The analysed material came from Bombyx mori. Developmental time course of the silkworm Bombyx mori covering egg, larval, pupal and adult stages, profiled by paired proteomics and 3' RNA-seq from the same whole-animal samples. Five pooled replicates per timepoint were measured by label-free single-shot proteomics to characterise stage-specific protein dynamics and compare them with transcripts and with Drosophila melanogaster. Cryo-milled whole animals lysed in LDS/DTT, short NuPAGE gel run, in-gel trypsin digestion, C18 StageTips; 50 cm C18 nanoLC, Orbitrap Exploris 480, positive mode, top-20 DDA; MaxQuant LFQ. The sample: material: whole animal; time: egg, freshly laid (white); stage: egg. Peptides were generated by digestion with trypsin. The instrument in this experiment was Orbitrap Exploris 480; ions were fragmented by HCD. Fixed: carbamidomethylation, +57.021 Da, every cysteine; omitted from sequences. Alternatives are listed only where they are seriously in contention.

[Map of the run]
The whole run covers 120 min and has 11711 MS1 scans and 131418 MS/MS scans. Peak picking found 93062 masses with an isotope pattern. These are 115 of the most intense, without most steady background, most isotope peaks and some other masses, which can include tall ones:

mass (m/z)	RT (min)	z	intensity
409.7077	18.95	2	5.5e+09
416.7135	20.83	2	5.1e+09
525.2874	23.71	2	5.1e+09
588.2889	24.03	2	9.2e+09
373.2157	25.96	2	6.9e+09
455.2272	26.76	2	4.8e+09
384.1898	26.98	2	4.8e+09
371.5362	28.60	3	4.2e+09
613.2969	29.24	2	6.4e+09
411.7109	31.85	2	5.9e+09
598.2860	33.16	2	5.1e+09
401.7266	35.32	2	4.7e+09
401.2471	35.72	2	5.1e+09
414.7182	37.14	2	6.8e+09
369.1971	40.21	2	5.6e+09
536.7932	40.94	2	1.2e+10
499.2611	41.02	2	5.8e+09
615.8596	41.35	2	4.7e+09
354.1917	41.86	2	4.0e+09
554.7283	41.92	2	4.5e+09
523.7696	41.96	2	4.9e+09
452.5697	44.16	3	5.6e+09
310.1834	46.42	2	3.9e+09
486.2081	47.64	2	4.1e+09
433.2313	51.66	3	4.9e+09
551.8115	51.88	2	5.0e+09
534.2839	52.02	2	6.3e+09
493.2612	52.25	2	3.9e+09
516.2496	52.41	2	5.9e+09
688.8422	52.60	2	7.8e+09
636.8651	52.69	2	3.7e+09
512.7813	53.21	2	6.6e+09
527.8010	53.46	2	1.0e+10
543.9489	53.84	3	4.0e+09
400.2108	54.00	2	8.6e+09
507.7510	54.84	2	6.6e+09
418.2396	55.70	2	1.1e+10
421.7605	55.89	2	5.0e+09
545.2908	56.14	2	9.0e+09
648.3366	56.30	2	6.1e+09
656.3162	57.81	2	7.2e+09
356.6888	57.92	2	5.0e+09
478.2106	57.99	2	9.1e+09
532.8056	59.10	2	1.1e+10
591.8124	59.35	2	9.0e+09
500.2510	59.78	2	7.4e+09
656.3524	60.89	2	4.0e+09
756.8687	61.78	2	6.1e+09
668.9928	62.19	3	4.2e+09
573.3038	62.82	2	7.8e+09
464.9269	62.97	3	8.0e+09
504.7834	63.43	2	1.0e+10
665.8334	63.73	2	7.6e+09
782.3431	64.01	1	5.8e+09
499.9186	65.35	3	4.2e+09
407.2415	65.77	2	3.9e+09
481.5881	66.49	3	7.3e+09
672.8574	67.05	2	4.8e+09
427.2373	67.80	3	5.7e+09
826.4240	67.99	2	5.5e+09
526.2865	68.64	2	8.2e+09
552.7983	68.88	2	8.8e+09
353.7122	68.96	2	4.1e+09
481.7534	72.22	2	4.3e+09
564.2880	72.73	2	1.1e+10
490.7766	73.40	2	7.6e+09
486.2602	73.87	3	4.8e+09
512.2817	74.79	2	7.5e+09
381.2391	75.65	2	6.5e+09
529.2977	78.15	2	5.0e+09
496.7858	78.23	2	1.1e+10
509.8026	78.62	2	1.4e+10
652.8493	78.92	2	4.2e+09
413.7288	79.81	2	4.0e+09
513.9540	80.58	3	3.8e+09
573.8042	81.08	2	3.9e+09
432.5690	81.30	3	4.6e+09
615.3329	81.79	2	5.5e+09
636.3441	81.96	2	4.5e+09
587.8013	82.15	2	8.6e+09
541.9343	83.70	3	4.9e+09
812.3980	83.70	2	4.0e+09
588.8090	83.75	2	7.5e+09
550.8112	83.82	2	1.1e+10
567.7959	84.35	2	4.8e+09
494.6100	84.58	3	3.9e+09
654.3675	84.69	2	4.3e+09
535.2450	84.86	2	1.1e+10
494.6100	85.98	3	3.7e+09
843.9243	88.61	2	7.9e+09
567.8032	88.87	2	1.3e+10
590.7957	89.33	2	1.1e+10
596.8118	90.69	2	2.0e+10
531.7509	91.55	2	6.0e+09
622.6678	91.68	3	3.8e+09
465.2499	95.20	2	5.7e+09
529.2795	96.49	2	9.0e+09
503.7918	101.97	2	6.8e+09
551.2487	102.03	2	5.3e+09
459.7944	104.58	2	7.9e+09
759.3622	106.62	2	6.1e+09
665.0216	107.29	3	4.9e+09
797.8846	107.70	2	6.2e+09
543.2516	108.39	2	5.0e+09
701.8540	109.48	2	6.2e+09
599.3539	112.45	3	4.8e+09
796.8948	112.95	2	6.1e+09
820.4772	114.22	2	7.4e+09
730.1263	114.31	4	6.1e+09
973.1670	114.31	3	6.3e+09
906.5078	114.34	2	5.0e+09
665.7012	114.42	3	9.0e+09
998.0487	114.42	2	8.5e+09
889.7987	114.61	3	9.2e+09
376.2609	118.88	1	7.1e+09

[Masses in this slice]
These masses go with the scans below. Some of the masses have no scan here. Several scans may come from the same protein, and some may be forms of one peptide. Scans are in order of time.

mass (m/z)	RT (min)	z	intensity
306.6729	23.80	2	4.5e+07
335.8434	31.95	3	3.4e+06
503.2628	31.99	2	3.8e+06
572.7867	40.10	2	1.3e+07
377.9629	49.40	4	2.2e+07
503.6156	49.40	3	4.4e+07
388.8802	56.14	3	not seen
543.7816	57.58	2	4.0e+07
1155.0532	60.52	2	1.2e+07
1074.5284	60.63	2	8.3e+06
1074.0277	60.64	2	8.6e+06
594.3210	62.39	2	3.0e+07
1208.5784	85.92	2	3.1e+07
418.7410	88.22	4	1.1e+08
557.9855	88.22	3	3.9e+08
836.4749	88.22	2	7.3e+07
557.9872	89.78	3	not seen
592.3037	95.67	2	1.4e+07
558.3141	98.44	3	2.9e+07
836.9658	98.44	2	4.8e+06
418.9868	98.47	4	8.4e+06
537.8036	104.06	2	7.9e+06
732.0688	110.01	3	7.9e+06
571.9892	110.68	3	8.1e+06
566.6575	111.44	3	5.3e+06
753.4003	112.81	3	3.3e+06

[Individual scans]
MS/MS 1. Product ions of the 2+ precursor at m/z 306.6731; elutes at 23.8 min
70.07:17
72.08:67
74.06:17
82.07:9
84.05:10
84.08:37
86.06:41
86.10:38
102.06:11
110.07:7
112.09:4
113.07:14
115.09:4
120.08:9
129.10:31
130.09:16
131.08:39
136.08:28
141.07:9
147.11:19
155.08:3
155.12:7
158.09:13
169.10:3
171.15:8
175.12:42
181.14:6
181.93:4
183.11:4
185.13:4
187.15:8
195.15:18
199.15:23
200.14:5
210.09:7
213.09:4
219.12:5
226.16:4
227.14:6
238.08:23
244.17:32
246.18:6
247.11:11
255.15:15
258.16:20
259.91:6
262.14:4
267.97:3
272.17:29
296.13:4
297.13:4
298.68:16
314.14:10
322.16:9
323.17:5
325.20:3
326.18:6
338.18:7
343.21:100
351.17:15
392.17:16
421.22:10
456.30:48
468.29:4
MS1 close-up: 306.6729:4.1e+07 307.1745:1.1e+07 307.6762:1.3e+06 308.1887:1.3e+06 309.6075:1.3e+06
Plausible peptides: no reliable match

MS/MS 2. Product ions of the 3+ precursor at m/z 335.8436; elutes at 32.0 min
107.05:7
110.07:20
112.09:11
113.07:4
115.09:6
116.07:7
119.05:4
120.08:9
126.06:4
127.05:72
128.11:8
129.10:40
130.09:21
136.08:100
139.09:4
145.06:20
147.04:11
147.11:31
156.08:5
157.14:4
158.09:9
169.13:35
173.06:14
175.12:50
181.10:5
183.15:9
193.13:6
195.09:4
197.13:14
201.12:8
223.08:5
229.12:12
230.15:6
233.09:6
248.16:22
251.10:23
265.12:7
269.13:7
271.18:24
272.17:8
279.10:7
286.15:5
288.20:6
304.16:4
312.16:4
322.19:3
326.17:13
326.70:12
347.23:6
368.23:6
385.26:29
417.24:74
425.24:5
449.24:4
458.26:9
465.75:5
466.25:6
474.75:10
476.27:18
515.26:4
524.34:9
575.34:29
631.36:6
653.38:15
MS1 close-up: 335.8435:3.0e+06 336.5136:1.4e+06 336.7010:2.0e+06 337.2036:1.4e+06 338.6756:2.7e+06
Plausible peptides:
#1 GDYERPLR | near certain
Marked peaks: y1 at 175.12, y2 at 288.20, y3 at 385.26, y3++ at 193.13, y4++ at 271.18, y6++ at 417.24, y7++ at 474.75, b2 at 173.06, y1-NH3 at 158.09, y3-NH3 at 368.23, y4-NH3 at 524.34, y5-NH3 at 653.38, y5-H2O++ at 326.70, y7-H2O++ at 465.75, a2 at 145.06, DY-CO internal at 251.10, DY internal at 279.10, ER internal at 286.15, imm. R-NH3 at 112.09, imm. Y at 136.08, y7-H2O++ 13C at 466.25

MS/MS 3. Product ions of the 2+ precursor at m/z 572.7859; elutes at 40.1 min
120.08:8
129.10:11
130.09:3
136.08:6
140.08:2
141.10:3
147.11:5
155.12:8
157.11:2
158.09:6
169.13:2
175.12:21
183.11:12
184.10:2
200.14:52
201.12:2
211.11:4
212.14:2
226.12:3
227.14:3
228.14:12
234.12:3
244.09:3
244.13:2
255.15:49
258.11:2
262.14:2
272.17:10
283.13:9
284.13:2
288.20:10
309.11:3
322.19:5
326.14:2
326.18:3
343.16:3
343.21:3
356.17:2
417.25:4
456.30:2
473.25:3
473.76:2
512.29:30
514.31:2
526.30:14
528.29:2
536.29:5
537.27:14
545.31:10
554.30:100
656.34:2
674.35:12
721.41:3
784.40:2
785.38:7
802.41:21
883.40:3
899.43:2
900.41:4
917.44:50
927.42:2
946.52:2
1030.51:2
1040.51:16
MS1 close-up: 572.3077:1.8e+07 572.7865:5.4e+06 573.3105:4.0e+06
Plausible peptides:
#1 NLDQEQELR | near certain
Marked peaks: y1 at 175.12, y2 at 288.20, y3 at 417.25, y4 at 545.31, y5 at 674.35, y6 at 802.41, y7 at 917.44, y8 at 1030.51, b2 at 228.14, b3 at 343.16, y1-H2O at 157.11, y1-NH3 at 158.09, y5-H2O at 656.34, y6-H2O at 784.40, y6-NH3 at 785.38, y7-H2O at 899.43, y7-NH3 at 900.41, b2-NH3 at 211.11, b3-NH3 at 326.14, a2 at 200.14

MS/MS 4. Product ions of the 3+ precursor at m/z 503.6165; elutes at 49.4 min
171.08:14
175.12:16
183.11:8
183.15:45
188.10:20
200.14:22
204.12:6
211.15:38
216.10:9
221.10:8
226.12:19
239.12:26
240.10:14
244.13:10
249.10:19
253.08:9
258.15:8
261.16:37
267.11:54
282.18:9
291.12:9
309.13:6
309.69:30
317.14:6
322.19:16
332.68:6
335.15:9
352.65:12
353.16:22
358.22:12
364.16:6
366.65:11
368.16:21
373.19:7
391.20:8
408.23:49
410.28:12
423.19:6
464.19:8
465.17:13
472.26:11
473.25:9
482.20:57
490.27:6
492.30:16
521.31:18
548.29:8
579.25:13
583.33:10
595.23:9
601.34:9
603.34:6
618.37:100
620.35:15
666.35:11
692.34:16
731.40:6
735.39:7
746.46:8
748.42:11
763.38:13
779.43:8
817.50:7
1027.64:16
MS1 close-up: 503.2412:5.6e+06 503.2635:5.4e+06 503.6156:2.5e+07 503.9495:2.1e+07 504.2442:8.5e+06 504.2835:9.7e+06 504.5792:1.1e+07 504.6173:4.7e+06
Plausible peptides:
#1 NTHEPLAKPIFNK | near certain
Marked peaks: y2 at 261.16, y3 at 408.23, y4 at 521.31, y5 at 618.37, y5++ at 309.69, y6 at 746.46, y7 at 817.50, y9 at 1027.64, b2 at 216.10, b3 at 353.16, b4 at 482.20, b5 at 579.25, b6 at 692.34, b7 at 763.38, y2-NH3 at 244.13, y3-NH3 at 391.20, y5-NH3 at 601.34, b3-H2O at 335.15, b4-H2O at 464.19, b4-NH3 at 465.17, b7-H2O++ at 373.19, a2 at 188.10, a7 at 735.39, PL-CO internal at 183.15, AK internal at 200.14, PL internal at 211.15, TH-H2O internal at 221.10, TH internal at 239.12, HE-H2O internal at 249.10, HE internal at 267.11, PLA internal at 282.18, PIF internal at 358.22, HEP internal at 364.16, THE internal at 368.16, PLAK internal at 410.28, PIFN internal at 472.26

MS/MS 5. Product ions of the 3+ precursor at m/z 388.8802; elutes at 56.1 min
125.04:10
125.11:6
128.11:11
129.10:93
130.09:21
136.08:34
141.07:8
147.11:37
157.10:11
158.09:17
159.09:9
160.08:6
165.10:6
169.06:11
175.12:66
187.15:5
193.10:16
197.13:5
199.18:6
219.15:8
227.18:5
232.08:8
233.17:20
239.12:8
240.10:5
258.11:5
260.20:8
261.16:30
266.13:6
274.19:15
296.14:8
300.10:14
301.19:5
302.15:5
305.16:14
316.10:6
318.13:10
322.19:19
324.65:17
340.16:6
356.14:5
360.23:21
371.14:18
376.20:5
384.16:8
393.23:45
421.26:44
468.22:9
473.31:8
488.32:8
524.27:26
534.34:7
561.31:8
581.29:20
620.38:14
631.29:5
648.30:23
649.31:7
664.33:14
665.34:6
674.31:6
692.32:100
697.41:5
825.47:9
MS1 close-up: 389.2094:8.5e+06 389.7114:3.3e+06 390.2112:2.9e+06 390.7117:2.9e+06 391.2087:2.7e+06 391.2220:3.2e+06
Plausible peptides:
#1 TTHQYLFVR | near certain
Marked peaks: y1 at 175.12, y2 at 274.19, y3 at 421.26, y4 at 534.34, y5 at 697.41, y6 at 825.47, b3 at 340.16, b4 at 468.22, b5 at 631.29, y1-NH3 at 158.09, imm. Y at 136.08

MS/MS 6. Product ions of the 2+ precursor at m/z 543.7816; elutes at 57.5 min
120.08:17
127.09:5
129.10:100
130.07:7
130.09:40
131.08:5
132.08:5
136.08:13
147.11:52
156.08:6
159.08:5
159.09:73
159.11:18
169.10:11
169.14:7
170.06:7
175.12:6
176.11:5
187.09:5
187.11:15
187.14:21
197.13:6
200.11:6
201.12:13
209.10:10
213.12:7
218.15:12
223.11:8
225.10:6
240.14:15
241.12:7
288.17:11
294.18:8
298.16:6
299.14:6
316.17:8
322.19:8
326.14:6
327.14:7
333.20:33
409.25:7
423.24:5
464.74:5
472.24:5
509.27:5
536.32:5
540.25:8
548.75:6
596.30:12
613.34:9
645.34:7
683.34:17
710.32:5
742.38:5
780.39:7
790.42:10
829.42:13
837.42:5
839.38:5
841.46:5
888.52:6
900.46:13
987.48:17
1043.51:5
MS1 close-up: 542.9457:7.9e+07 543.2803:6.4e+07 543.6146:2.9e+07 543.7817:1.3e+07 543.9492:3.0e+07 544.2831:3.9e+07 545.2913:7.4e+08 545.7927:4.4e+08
Plausible peptides:
#1 VSASEGFYVK | near certain
Marked peaks: y1 at 147.11, y3 at 409.25, y5 at 613.34, y6 at 742.38, y7 at 829.42, y8 at 900.46, y9 at 987.48, b2 at 187.11, y1-H2O at 129.10, y1-NH3 at 130.09, y5-NH3 at 596.30, b2-H2O at 169.10, b3-H2O at 240.14, a2 at 159.11, imm. F at 120.08, imm. Y at 136.08

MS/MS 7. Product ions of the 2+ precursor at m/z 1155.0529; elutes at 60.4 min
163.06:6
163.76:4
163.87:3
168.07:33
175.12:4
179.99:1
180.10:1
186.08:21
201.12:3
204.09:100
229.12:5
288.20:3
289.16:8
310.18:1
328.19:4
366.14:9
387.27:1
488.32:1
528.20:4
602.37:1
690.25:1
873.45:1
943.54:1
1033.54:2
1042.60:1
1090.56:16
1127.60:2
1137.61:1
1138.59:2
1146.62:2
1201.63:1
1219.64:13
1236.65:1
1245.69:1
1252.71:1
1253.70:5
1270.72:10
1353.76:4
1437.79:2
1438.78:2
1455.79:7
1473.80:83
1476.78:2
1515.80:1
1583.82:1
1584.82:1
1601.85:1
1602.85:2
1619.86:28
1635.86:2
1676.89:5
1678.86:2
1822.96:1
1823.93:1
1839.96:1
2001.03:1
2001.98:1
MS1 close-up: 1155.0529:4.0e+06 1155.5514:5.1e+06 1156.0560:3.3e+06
Plausible peptides:
#1 EVVLNN[Glycan:HexNAc2Hex3Fuc1]NTVIR | very likely
Marked peaks: y1 at 175.12, y2 at 288.20, y3 at 387.27, y4 at 488.32, y5 at 602.37, y8 at 943.54, y9 at 1042.60, b2 at 229.12, b3 at 328.19, b3-H2O at 310.18, a2 at 201.12, ox HexNAc-2H2O at 168.07, ox HexNAc-H2O at 186.08, ox HexNAc at 204.09, ox HexHexNAc at 366.14, ox Hex2HexNAc at 528.20, Y0 at 1270.72, Y1 at 1473.80, Y1+Fuc at 1619.86, Y2 at 1676.89, Y2+Fuc at 1822.96

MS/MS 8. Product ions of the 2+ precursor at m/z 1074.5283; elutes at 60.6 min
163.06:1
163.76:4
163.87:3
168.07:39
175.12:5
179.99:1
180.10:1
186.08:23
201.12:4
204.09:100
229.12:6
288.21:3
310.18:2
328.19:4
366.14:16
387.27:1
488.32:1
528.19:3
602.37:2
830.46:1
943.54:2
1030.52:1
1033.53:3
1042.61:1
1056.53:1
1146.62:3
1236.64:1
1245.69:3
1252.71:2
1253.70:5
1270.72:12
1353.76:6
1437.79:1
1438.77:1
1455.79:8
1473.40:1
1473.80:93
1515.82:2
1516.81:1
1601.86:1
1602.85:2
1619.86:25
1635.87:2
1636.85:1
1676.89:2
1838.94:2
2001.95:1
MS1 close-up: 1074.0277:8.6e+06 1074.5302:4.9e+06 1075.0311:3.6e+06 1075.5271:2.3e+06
Plausible peptides:
#1 EVVLNN[Glycan:HexNAc2Hex2Fuc1]NTVIR as its M+1 isotope | very likely
Marked peaks: y1 at 175.12, y2 at 288.21, y3 at 387.27, y4 at 488.32, y5 at 602.37, y7 at 830.46, y8 at 943.54, y9 at 1042.61, b2 at 229.12, b3 at 328.19, b3-H2O at 310.18, a2 at 201.12, ox HexNAc-2H2O at 168.07, ox HexNAc-H2O at 186.08, ox HexNAc at 204.09, ox HexHexNAc at 366.14, ox Hex2HexNAc at 528.19, Y0 at 1270.72, Y1 at 1473.80, Y1+Fuc at 1619.86, Y2 at 1676.89, Y3 at 1838.94

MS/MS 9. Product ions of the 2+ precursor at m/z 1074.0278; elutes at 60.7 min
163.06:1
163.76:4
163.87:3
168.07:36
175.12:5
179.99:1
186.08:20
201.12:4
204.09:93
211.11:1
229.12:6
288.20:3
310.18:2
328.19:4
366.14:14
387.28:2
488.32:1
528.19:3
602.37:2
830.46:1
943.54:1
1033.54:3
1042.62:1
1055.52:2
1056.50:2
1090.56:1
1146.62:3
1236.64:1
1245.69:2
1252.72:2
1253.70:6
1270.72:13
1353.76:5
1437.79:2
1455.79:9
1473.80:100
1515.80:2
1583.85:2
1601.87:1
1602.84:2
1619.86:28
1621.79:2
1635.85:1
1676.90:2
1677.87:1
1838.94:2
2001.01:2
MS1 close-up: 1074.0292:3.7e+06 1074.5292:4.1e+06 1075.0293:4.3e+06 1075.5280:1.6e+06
Plausible peptides:
#1 EVVLNN[Glycan:HexNAc2Hex2Fuc1]NTVIR | very likely
Marked peaks: y1 at 175.12, y2 at 288.20, y3 at 387.28, y4 at 488.32, y5 at 602.37, y7 at 830.46, y8 at 943.54, y9 at 1042.62, b2 at 229.12, b3 at 328.19, b2-H2O at 211.11, b3-H2O at 310.18, a2 at 201.12, ox HexNAc-2H2O at 168.07, ox HexNAc-H2O at 186.08, ox HexNAc at 204.09, ox HexHexNAc at 366.14, ox Hex2HexNAc at 528.19, Y0 at 1270.72, Y1 at 1473.80, Y1+Fuc at 1619.86, Y3 at 1838.94, Y4 at 2001.01

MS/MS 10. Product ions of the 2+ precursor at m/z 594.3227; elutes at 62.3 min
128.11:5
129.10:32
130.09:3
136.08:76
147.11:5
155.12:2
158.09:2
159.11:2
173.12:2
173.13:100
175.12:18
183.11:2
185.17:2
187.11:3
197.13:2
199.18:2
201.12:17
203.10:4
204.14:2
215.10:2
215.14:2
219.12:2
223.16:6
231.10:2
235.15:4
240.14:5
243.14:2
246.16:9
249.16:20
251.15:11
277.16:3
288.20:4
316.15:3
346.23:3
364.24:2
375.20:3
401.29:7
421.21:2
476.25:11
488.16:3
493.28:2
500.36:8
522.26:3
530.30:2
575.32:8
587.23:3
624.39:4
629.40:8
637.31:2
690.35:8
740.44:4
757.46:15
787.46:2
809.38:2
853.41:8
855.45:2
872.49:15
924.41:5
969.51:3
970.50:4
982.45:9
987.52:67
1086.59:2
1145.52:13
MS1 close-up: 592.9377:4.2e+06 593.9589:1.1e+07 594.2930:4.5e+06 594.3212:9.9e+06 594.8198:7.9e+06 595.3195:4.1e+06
Plausible peptides:
#1 TVDDQEVLIR | near certain
Marked peaks: y1 at 175.12, y2 at 288.20, y3 at 401.29, y4 at 500.36, y5 at 629.40, y6 at 757.46, y7 at 872.49, y8 at 987.52, y9 at 1086.59, b2 at 201.12, b3 at 316.15, y1-NH3 at 158.09, y6-NH3 at 740.44, y8-H2O at 969.51, y8-NH3 at 970.50, b2-H2O at 183.11, a2 at 173.13, VD-CO internal at 187.11, VD internal at 215.10, DDQE internal at 488.16
Probably co-isolated: YLTEKYEYDVTEAR, 3+, precursor 593.96. Ions: y2 at 246.16, b2 at 277.16, y3 at 375.20, y4 at 476.25, y5 at 575.32, y6 at 690.35, y7 at 853.41, y8 at 982.45, y9 at 1145.52

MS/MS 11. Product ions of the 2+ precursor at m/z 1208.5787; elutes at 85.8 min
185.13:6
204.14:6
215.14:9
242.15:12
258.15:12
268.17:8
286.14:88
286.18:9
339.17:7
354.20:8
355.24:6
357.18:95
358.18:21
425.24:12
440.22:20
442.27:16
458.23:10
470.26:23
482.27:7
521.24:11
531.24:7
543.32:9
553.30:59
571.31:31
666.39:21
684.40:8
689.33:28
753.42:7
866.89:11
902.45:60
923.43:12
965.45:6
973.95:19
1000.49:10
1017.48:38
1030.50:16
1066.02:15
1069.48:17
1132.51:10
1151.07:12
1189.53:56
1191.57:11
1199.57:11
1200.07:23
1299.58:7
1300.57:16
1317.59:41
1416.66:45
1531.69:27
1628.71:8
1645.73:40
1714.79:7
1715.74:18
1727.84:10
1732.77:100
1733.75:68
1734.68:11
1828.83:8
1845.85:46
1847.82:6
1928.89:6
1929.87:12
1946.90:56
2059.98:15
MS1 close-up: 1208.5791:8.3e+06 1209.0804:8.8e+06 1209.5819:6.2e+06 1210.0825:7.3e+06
Plausible peptides: no reliable match

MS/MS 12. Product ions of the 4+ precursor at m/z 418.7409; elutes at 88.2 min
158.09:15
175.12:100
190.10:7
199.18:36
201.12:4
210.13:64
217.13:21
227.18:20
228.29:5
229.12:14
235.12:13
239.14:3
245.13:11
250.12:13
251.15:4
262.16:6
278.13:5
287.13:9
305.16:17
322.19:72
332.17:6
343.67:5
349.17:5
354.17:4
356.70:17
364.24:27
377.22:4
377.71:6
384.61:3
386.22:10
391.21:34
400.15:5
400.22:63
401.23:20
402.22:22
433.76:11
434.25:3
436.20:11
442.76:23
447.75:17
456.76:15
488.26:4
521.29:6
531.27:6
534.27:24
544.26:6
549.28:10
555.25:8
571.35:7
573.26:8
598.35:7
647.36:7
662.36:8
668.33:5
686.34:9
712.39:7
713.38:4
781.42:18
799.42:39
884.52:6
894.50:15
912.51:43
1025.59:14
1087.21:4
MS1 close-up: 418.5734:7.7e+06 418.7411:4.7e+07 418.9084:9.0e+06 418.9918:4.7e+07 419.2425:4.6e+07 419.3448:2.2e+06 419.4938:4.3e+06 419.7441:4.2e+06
Plausible peptides:
#1 ILHPHNSLLLDPFR | near certain
Marked peaks: y1 at 175.12, y2 at 322.19, y3++ at 210.13, y4 at 534.27, y5 at 647.36, b2 at 227.18, b3 at 364.24, b5 at 598.35, b6 at 712.39, b6++ at 356.70, b7 at 799.42, b7++ at 400.22, b8 at 912.51, b8++ at 456.76, b9 at 1025.59, y1-NH3 at 158.09, y2-NH3 at 305.16, y3-H2O at 401.23, y3-NH3 at 402.22, b7-H2O at 781.42, b7-H2O++ at 391.21, b8-H2O at 894.50, b8-H2O++ at 447.75, a2 at 199.18, a8 at 884.52, SL internal at 201.12, PF-CO internal at 217.13, LD internal at 229.12, HP internal at 235.12, PF internal at 245.13, LH internal at 251.15, PHN internal at 349.17, PHNS internal at 436.20, PHNSL internal at 549.28, PHNSLL internal at 662.36

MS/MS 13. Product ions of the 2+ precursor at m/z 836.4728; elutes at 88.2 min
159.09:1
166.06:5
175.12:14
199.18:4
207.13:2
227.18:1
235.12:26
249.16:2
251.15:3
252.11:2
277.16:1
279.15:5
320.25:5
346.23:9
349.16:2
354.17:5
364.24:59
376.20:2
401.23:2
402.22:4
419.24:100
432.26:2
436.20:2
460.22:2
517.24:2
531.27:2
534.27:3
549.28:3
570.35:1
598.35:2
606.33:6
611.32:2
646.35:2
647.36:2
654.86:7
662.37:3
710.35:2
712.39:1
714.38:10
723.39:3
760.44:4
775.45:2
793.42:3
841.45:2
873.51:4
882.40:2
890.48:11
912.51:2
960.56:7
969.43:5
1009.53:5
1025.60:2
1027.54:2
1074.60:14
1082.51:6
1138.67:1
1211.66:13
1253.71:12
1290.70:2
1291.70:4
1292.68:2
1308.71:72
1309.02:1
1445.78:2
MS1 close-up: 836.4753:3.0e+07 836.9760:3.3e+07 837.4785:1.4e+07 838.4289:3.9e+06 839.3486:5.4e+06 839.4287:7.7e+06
Same neutral mass as scan 12, at another charge and at about the same time. Shared peaks include that scan's b3, b5, b6, b8, b9, y1, y4 and y5.
Plausible peptides:
#1 ILHPHNSLLLDPFR | near certain
Marked peaks: y1 at 175.12, y3 at 419.24, y4 at 534.27, y5 at 647.36, y6 at 760.44, y8 at 960.56, y9 at 1074.60, y10 at 1211.66, y10++ at 606.33, y11 at 1308.71, y11++ at 654.86, y12 at 1445.78, y12++ at 723.39, b2 at 227.18, b3 at 364.24, b5 at 598.35, b6 at 712.39, b8 at 912.51, b9 at 1025.60, b10 at 1138.67, b11 at 1253.71, y3-H2O at 401.23, y3-NH3 at 402.22, y4-NH3 at 517.24, y11-H2O at 1290.70, y11-NH3 at 1291.70, y11-NH3++ at 646.35, y12-H2O++ at 714.38, b3-H2O at 346.23, a2 at 199.18, a5 at 570.35, HP-CO internal at 207.13, HP internal at 235.12, LH internal at 251.15, HN internal at 252.11, PHN internal at 349.16, PHNS internal at 436.20, PHNSL internal at 549.28, PHNSLL internal at 662.37

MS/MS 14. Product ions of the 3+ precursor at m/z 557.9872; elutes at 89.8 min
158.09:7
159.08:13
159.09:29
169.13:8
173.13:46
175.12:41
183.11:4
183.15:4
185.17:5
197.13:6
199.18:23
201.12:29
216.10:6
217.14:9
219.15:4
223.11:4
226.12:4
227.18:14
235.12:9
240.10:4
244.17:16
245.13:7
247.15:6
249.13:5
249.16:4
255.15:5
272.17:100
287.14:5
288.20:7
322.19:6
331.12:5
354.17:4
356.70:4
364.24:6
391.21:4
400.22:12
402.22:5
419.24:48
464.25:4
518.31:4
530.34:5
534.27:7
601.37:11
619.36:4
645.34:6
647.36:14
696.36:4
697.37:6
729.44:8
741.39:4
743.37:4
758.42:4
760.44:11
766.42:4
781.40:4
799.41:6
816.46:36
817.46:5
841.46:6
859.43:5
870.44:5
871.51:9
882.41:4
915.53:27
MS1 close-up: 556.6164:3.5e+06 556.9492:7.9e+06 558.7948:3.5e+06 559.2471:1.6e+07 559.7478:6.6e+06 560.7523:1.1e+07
The same neutral mass as scan 12, at another charge, but 2 min later. Recurring here: that scan's b2, b3, b6++, b7++, y1, y2, y4 and y5.
Plausible peptides:
#1 ILHPHNSLLLDPFR | near certain
Marked peaks: y1 at 175.12, y2 at 322.19, y3 at 419.24, y4 at 534.27, y5 at 647.36, y6 at 760.44, b2 at 227.18, b3 at 364.24, b6++ at 356.70, b7++ at 400.22, y1-NH3 at 158.09, y3-NH3 at 402.22, b7-H2O++ at 391.21, a2 at 199.18

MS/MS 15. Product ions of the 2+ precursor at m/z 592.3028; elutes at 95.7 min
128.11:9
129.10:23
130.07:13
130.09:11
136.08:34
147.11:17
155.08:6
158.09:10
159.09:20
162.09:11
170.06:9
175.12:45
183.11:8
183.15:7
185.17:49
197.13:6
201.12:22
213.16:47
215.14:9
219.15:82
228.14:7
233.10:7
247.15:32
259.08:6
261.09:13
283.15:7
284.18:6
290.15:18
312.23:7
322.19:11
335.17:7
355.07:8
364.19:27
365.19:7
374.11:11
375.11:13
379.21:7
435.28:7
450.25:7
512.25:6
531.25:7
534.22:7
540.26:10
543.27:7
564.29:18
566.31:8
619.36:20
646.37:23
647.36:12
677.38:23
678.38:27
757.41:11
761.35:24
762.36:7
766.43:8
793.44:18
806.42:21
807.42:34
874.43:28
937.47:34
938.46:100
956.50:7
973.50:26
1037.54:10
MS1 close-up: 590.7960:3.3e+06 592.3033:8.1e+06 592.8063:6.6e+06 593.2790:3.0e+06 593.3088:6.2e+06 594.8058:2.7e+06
Plausible peptides:
#1 FVMELNAGFR | near certain
Marked peaks: y1 at 175.12, y2 at 322.19, y3 at 379.21, y4 at 450.25, y5 at 564.29, y6 at 677.38, y7 at 806.42, y8 at 937.47, b2 at 247.15, y1-NH3 at 158.09, a2 at 219.15

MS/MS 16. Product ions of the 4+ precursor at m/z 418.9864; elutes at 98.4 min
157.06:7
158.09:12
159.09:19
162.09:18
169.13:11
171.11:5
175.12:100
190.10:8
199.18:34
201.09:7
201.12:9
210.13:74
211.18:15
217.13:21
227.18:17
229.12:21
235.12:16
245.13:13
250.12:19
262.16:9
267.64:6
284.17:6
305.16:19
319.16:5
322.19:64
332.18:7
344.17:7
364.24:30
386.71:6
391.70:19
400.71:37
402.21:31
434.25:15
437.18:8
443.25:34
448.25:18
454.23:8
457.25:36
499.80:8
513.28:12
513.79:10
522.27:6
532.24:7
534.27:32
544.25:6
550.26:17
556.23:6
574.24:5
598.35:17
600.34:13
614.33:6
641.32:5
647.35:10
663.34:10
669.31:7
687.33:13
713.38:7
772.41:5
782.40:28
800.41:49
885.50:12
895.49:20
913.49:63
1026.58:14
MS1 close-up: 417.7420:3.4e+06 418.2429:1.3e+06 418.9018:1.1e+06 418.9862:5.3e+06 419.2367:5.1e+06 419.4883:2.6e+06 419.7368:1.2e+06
Compared with scan 14, the neutral mass is about 0.98 Da heavier. Shared peaks include scan 14's b2, b3, y1, y2, y4 and y5. Shifted by that mass, divided by the ion's charge: scan 14's b7++ to 400.71.
Plausible peptides:
#1 ILHPHN[Deamidated]SLLLDPFR | near certain
Marked peaks: y1 at 175.12, y2 at 322.19, y3++ at 210.13, y4 at 534.27, y4++ at 267.64, y5 at 647.35, b2 at 227.18, b3 at 364.24, b5 at 598.35, b6 at 713.38, b7 at 800.41, b7++ at 400.71, b8 at 913.49, b8++ at 457.25, b9 at 1026.58, b9++ at 513.79, y1-NH3 at 158.09, y2-NH3 at 305.16, y3-NH3 at 402.21, b7-H2O at 782.40, b7-H2O++ at 391.70, b8-H2O at 895.49, b8-H2O++ at 448.25, a2 at 199.18, a7 at 772.41, a8 at 885.50, SL internal at 201.12, PF-CO internal at 217.13, LD internal at 229.12, HP internal at 235.12, PF internal at 245.13, PHN[Deamidated]S internal at 437.18, PHN[Deamidated]SL internal at 550.26

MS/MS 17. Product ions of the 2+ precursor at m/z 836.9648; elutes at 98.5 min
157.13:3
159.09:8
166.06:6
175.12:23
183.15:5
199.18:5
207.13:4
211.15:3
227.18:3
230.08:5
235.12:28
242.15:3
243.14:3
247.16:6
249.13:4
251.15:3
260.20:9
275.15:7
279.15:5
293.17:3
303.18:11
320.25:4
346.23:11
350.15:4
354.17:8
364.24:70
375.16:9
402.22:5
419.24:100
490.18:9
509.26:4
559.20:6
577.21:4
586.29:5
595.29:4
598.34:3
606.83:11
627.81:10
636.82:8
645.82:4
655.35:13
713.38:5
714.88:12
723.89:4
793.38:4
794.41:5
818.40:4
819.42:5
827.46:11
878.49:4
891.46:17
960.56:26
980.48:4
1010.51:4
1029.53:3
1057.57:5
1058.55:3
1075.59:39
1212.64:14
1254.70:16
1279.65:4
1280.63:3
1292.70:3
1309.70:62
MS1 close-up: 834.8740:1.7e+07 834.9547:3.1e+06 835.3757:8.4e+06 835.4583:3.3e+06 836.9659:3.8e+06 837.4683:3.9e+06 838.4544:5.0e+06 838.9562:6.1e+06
Same neutral mass as scan 16, in a different charge state and at about the same time. Shared peaks include scan 16's b2, b3, b6 and y1.
Plausible peptides:
#1 ILHPHN[Deamidated]SLLLDPFR | near certain
Marked peaks: y1 at 175.12, y3 at 419.24, y8 at 960.56, y9 at 1075.59, y10 at 1212.64, y10++ at 606.83, y11 at 1309.70, y11++ at 655.35, y12++ at 723.89, b2 at 227.18, b3 at 364.24, b6 at 713.38, b11 at 1254.70, y3-NH3 at 402.22, y9-H2O at 1057.57, y12-H2O++ at 714.88, b3-H2O at 346.23, a2 at 199.18, HP-CO internal at 207.13, HP internal at 235.12, LH internal at 251.15, PHN[Deamidated] internal at 350.15

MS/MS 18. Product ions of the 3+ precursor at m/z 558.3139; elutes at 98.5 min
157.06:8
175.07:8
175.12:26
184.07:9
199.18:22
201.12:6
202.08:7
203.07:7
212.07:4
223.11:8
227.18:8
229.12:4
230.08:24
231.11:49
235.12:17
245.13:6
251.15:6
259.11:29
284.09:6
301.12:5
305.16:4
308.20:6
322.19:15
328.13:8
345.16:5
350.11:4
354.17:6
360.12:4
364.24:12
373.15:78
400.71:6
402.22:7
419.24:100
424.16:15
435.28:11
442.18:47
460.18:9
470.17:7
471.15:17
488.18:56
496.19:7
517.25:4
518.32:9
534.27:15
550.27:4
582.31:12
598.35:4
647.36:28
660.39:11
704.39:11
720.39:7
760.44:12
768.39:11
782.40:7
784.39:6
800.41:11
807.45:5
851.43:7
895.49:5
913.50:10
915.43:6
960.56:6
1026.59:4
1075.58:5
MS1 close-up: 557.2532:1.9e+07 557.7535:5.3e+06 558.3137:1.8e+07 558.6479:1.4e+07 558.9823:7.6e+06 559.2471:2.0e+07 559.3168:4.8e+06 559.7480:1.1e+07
Same neutral mass as scan 16, at another charge and at about the same time. The peaks in common include scan 16's b7, b7++, b8, b9, y1, y2, y4 and y5.
Plausible peptides:
#1 ILHPHN[Deamidated]SLLLDPFR | near certain
Marked peaks: y1 at 175.12, y2 at 322.19, y3 at 419.24, y4 at 534.27, y5 at 647.36, y6 at 760.44, y8 at 960.56, y9 at 1075.58, b2 at 227.18, b3 at 364.24, b5 at 598.35, b7 at 800.41, b7++ at 400.71, b8 at 913.50, b9 at 1026.59, y2-NH3 at 305.16, y3-NH3 at 402.22, y4-NH3 at 517.25, b7-H2O at 782.40, b8-H2O at 895.49, a2 at 199.18, PHN[Deamidated]SL internal at 550.27

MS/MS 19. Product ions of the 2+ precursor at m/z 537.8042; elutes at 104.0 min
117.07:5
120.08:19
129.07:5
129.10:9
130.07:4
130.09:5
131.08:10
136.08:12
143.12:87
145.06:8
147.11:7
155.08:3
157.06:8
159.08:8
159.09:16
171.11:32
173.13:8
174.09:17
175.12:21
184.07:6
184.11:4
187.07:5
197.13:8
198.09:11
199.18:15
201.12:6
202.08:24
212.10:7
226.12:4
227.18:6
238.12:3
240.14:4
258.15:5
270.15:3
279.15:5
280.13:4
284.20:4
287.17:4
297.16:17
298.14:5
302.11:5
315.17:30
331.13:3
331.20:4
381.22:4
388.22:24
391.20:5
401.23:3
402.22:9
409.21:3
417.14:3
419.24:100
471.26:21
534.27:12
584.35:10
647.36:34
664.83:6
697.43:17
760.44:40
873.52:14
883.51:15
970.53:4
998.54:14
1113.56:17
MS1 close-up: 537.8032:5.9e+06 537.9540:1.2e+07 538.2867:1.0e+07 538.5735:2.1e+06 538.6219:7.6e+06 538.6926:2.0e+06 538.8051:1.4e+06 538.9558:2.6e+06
Compared with scan 13, this peptide measures about 597.34 Da lighter. Recurring here: scan 13's y1, y3, y4, y5 and y6. Shifted by that mass: scan 13's b8 to 315.17 (b3 here).
Plausible peptides:
#1 NSLLLDPFR | near certain
Marked peaks: y1 at 175.12, y3 at 419.24, y4 at 534.27, y5 at 647.36, y6 at 760.44, y7 at 873.52, b2 at 202.08, b3 at 315.17, y3-H2O at 401.23, y3-NH3 at 402.22, b2-H2O at 184.07, b3-H2O at 297.16, b3-NH3 at 298.14, a2 at 174.09, a3 at 287.17, SL-CO internal at 173.13, LL-CO internal at 199.18, SL internal at 201.12, LL internal at 227.18, imm. F at 120.08

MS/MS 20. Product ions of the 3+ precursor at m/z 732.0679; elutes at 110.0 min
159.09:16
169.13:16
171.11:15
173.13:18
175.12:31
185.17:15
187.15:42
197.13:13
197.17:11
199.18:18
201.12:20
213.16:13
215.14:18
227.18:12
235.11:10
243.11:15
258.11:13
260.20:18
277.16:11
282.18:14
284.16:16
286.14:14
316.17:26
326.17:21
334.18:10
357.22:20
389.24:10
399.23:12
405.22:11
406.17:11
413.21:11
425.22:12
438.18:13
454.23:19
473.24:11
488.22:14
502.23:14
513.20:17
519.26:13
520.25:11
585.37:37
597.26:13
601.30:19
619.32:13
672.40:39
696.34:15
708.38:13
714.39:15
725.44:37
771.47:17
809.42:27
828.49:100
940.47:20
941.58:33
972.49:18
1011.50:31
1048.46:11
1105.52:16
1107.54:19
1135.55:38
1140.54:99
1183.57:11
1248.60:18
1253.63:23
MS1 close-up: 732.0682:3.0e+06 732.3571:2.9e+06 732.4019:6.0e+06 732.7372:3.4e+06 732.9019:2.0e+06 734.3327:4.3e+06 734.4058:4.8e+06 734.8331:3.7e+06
Plausible peptides:
#1 GILASHETMAEILGVSPVELK | near certain
Marked peaks: y2 at 260.20, y3 at 389.24, y5 at 585.37, y6 at 672.40, y7 at 771.47, y8 at 828.49, y9 at 941.58, b2 at 171.11, b7 at 708.38, b8 at 809.42, b8++ at 405.22, b9 at 940.47, b10 at 1011.50, b11 at 1140.54, b12 at 1253.63, VSP internal at 284.16, PVE internal at 326.17, LGVS internal at 357.22, SPVE internal at 413.21

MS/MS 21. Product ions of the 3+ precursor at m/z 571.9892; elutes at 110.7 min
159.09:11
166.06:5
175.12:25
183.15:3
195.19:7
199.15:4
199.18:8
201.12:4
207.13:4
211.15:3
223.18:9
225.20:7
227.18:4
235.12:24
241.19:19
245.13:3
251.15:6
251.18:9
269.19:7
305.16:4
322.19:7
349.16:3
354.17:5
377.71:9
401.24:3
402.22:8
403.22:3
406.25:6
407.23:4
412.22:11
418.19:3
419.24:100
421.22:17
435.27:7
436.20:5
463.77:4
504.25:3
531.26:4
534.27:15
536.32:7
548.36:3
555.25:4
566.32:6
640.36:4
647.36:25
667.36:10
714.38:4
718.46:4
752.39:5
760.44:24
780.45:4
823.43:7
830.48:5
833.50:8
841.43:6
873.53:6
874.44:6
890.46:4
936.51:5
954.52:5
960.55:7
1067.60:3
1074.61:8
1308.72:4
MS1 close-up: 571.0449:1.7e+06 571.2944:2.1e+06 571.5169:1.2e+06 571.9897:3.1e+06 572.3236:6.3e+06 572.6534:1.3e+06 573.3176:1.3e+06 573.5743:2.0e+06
Compared with scan 14, this peptide measures about 42.01 Da heavier. The peaks in common include that scan's y1, y2, y3, y4, y5 and y6. Moved by the same mass, divided by the ion's charge: that scan's b2 to 269.19, b3 to 406.25, b6++ to 377.71, b7++ to 421.22.
Plausible peptides:
#1 [Acetyl]-ILHPHNSLLLDPFR | very likely
Marked peaks: y1 at 175.12, y2 at 322.19, y3 at 419.24, y4 at 534.27, y5 at 647.36, y6 at 760.44, y7 at 873.53, y8 at 960.55, y9 at 1074.61, y11 at 1308.72, b2 at 269.19, b3 at 406.25, b5 at 640.36, b6++ at 377.71, b7 at 841.43, b7++ at 421.22, b8 at 954.52, b9 at 1067.60, y2-NH3 at 305.16, y3-NH3 at 402.22, y12-H2O++ at 714.38, b2-H2O at 251.18, b7-H2O at 823.43, b7-H2O++ at 412.22, b8-H2O at 936.51, a2 at 241.19, precursor-NH3+++ at 566.32, LL-CO internal at 199.18, SL internal at 201.12, HP-CO internal at 207.13, LL internal at 227.18, HP internal at 235.12, PF internal at 245.13, PHN internal at 349.16, PHNS internal at 436.20

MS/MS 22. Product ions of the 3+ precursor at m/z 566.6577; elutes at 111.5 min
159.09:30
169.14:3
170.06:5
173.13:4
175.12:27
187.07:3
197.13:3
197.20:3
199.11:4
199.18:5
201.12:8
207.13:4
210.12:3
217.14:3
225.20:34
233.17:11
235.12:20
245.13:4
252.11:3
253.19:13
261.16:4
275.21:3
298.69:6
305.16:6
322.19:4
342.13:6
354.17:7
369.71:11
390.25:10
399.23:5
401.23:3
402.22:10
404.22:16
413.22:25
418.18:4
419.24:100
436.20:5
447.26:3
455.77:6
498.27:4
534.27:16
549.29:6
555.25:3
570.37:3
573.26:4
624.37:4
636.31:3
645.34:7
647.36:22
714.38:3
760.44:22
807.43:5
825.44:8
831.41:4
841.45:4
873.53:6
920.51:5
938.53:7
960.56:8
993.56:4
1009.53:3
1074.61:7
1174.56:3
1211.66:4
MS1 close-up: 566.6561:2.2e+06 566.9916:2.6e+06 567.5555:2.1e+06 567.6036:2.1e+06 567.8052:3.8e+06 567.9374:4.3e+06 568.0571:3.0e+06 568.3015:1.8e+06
Against scan 14, this peptide measures about 26.01 Da heavier. Recurring here: that scan's y1, y2, y3, y4, y5 and y6. Moved by the same mass, divided by the ion's charge: scan 14's b2 to 253.19, b3 to 390.25, b6++ to 369.71, b7++ to 413.22.
Plausible peptides:
#1 [Delta:H(2)C(2)]-ILHPHNSLLLDPFR | very likely
Marked peaks: y1 at 175.12, y2 at 322.19, y3 at 419.24, y3++ at 210.12, y4 at 534.27, y5 at 647.36, y6 at 760.44, y7 at 873.53, y8 at 960.56, y9 at 1074.61, y10 at 1211.66, b2 at 253.19, b3 at 390.25, b5 at 624.37, b6++ at 369.71, b7 at 825.44, b7++ at 413.22, b8 at 938.53, y2-NH3 at 305.16, y3-H2O at 401.23, y3-NH3 at 402.22, y12-H2O++ at 714.38, b7-H2O at 807.43, b7-H2O++ at 404.22, b8-H2O at 920.51, a2 at 225.20, SL-CO internal at 173.13, SL internal at 201.12, HP-CO internal at 207.13, PF-CO internal at 217.14, HP internal at 235.12, PF internal at 245.13, HN internal at 252.11, PHNS internal at 436.20

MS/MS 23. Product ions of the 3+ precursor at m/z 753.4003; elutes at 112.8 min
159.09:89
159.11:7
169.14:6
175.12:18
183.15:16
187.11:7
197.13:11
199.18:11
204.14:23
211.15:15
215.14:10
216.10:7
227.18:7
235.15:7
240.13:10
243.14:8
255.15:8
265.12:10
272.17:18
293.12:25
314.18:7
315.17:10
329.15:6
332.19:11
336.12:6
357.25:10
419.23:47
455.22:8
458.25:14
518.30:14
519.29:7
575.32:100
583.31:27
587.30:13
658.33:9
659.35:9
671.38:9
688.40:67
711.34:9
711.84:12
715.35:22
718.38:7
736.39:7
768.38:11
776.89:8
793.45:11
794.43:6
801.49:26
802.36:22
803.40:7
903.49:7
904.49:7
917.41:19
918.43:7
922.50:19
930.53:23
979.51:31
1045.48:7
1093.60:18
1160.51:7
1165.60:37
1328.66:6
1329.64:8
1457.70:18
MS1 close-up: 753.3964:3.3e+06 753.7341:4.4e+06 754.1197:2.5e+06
Plausible peptides:
#1 KPLDEPLEGWYEIIGVSQGK | near certain
Marked peaks: y2 at 204.14, y3 at 332.19, y4 at 419.23, y5 at 518.30, y6 at 575.32, y7 at 688.40, y8 at 801.49, y9 at 930.53, y10 at 1093.60, b5 at 583.31, b7 at 793.45, b8 at 922.50, b9 at 979.51, b10 at 1165.60, b11 at 1328.66, b12 at 1457.70, y2-NH3 at 187.11, y3-H2O at 314.18, y3-NH3 at 315.17, y7-NH3 at 671.38, b8-H2O at 904.49, b13-H2O++ at 776.89, PL-CO internal at 183.15, II-CO internal at 199.18, PL internal at 211.15, LE-CO internal at 215.14, SQ internal at 216.10, II internal at 227.18, LE internal at 243.14, YE-CO internal at 265.12, YE internal at 293.12, PLDE internal at 455.22, imm. W at 159.09

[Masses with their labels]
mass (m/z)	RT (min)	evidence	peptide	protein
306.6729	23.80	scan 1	not assigned	-
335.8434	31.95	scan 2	GDYERPLR	Translin (Q2F5K2)
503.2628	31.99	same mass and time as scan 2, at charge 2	GDYERPLR	Translin (Q2F5K2)
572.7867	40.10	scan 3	NLDQEQELR	Translin (Q2F5K2)
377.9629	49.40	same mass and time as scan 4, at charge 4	NTHEPLAKPIFNK	Serine protease nudel (A0A8R2C6P3)
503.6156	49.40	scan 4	NTHEPLAKPIFNK	Serine protease nudel (A0A8R2C6P3)
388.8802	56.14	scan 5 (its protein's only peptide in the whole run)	TTHQYLFVR	Trafficking protein particle complex subunit 11 domain-containing protein (A0A8R1WHG3) (rests on one peptide)
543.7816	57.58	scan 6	VSASEGFYVK	BmRPA3
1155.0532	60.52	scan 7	EVVLNN[Glycan:HexNAc2Hex3Fuc1]NTVIR	Serine protease nudel (A0A8R2C6P3)
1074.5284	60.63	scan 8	EVVLNN[Glycan:HexNAc2Hex2Fuc1]NTVIR as its M+1 isotope	Serine protease nudel (A0A8R2C6P3)
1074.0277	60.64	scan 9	EVVLNN[Glycan:HexNAc2Hex2Fuc1]NTVIR	Serine protease nudel (A0A8R2C6P3)
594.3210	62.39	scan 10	TVDDQEVLIR	BmRPA3
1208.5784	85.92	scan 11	not assigned	-
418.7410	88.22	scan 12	ILHPHNSLLLDPFR	Serine protease nudel (A0A8R2C6P3)
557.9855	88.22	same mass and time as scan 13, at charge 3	ILHPHNSLLLDPFR	Serine protease nudel (A0A8R2C6P3)
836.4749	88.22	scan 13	ILHPHNSLLLDPFR	Serine protease nudel (A0A8R2C6P3)
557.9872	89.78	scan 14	ILHPHNSLLLDPFR	Serine protease nudel (A0A8R2C6P3)
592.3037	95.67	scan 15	FVMELNAGFR	Translin (Q2F5K2)
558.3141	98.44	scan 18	ILHPHN[Deamidated]SLLLDPFR	Serine protease nudel (A0A8R2C6P3)
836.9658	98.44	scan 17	ILHPHN[Deamidated]SLLLDPFR	Serine protease nudel (A0A8R2C6P3)
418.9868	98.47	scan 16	ILHPHN[Deamidated]SLLLDPFR	Serine protease nudel (A0A8R2C6P3)
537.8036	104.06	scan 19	NSLLLDPFR	Serine protease nudel (A0A8R2C6P3)
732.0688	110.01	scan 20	GILASHETMAEILGVSPVELK	Translin (Q2F5K2)
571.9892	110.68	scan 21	[Acetyl]-ILHPHNSLLLDPFR	Serine protease nudel (A0A8R2C6P3)
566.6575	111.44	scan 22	[Delta:H(2)C(2)]-ILHPHNSLLLDPFR	Serine protease nudel (A0A8R2C6P3)
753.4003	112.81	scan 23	KPLDEPLEGWYEIIGVSQGK	BmRPA3

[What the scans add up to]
- Scans 2, 3, 15 and 20: 4 peptides of Translin (Q2F5K2). These scans cover residues 17-25, 113-133, 165-172 and 176-185 of its 235 residues.
- Scans 4, 7, 8, 9, 12, 13, 14, 16, 17, 18, 19, 21 and 22: 4 peptides of Serine protease nudel (692672, A0A8R2C6P3). These scans cover residues 1962-1986 and 1989-2001 of its 2014 residues.
- Scans 6, 10 and 23: 3 peptides of Replication protein A small subunit (BmRPA3, Q5TLD1). These scans cover residues 44-63 and 66-85 of its 134 residues.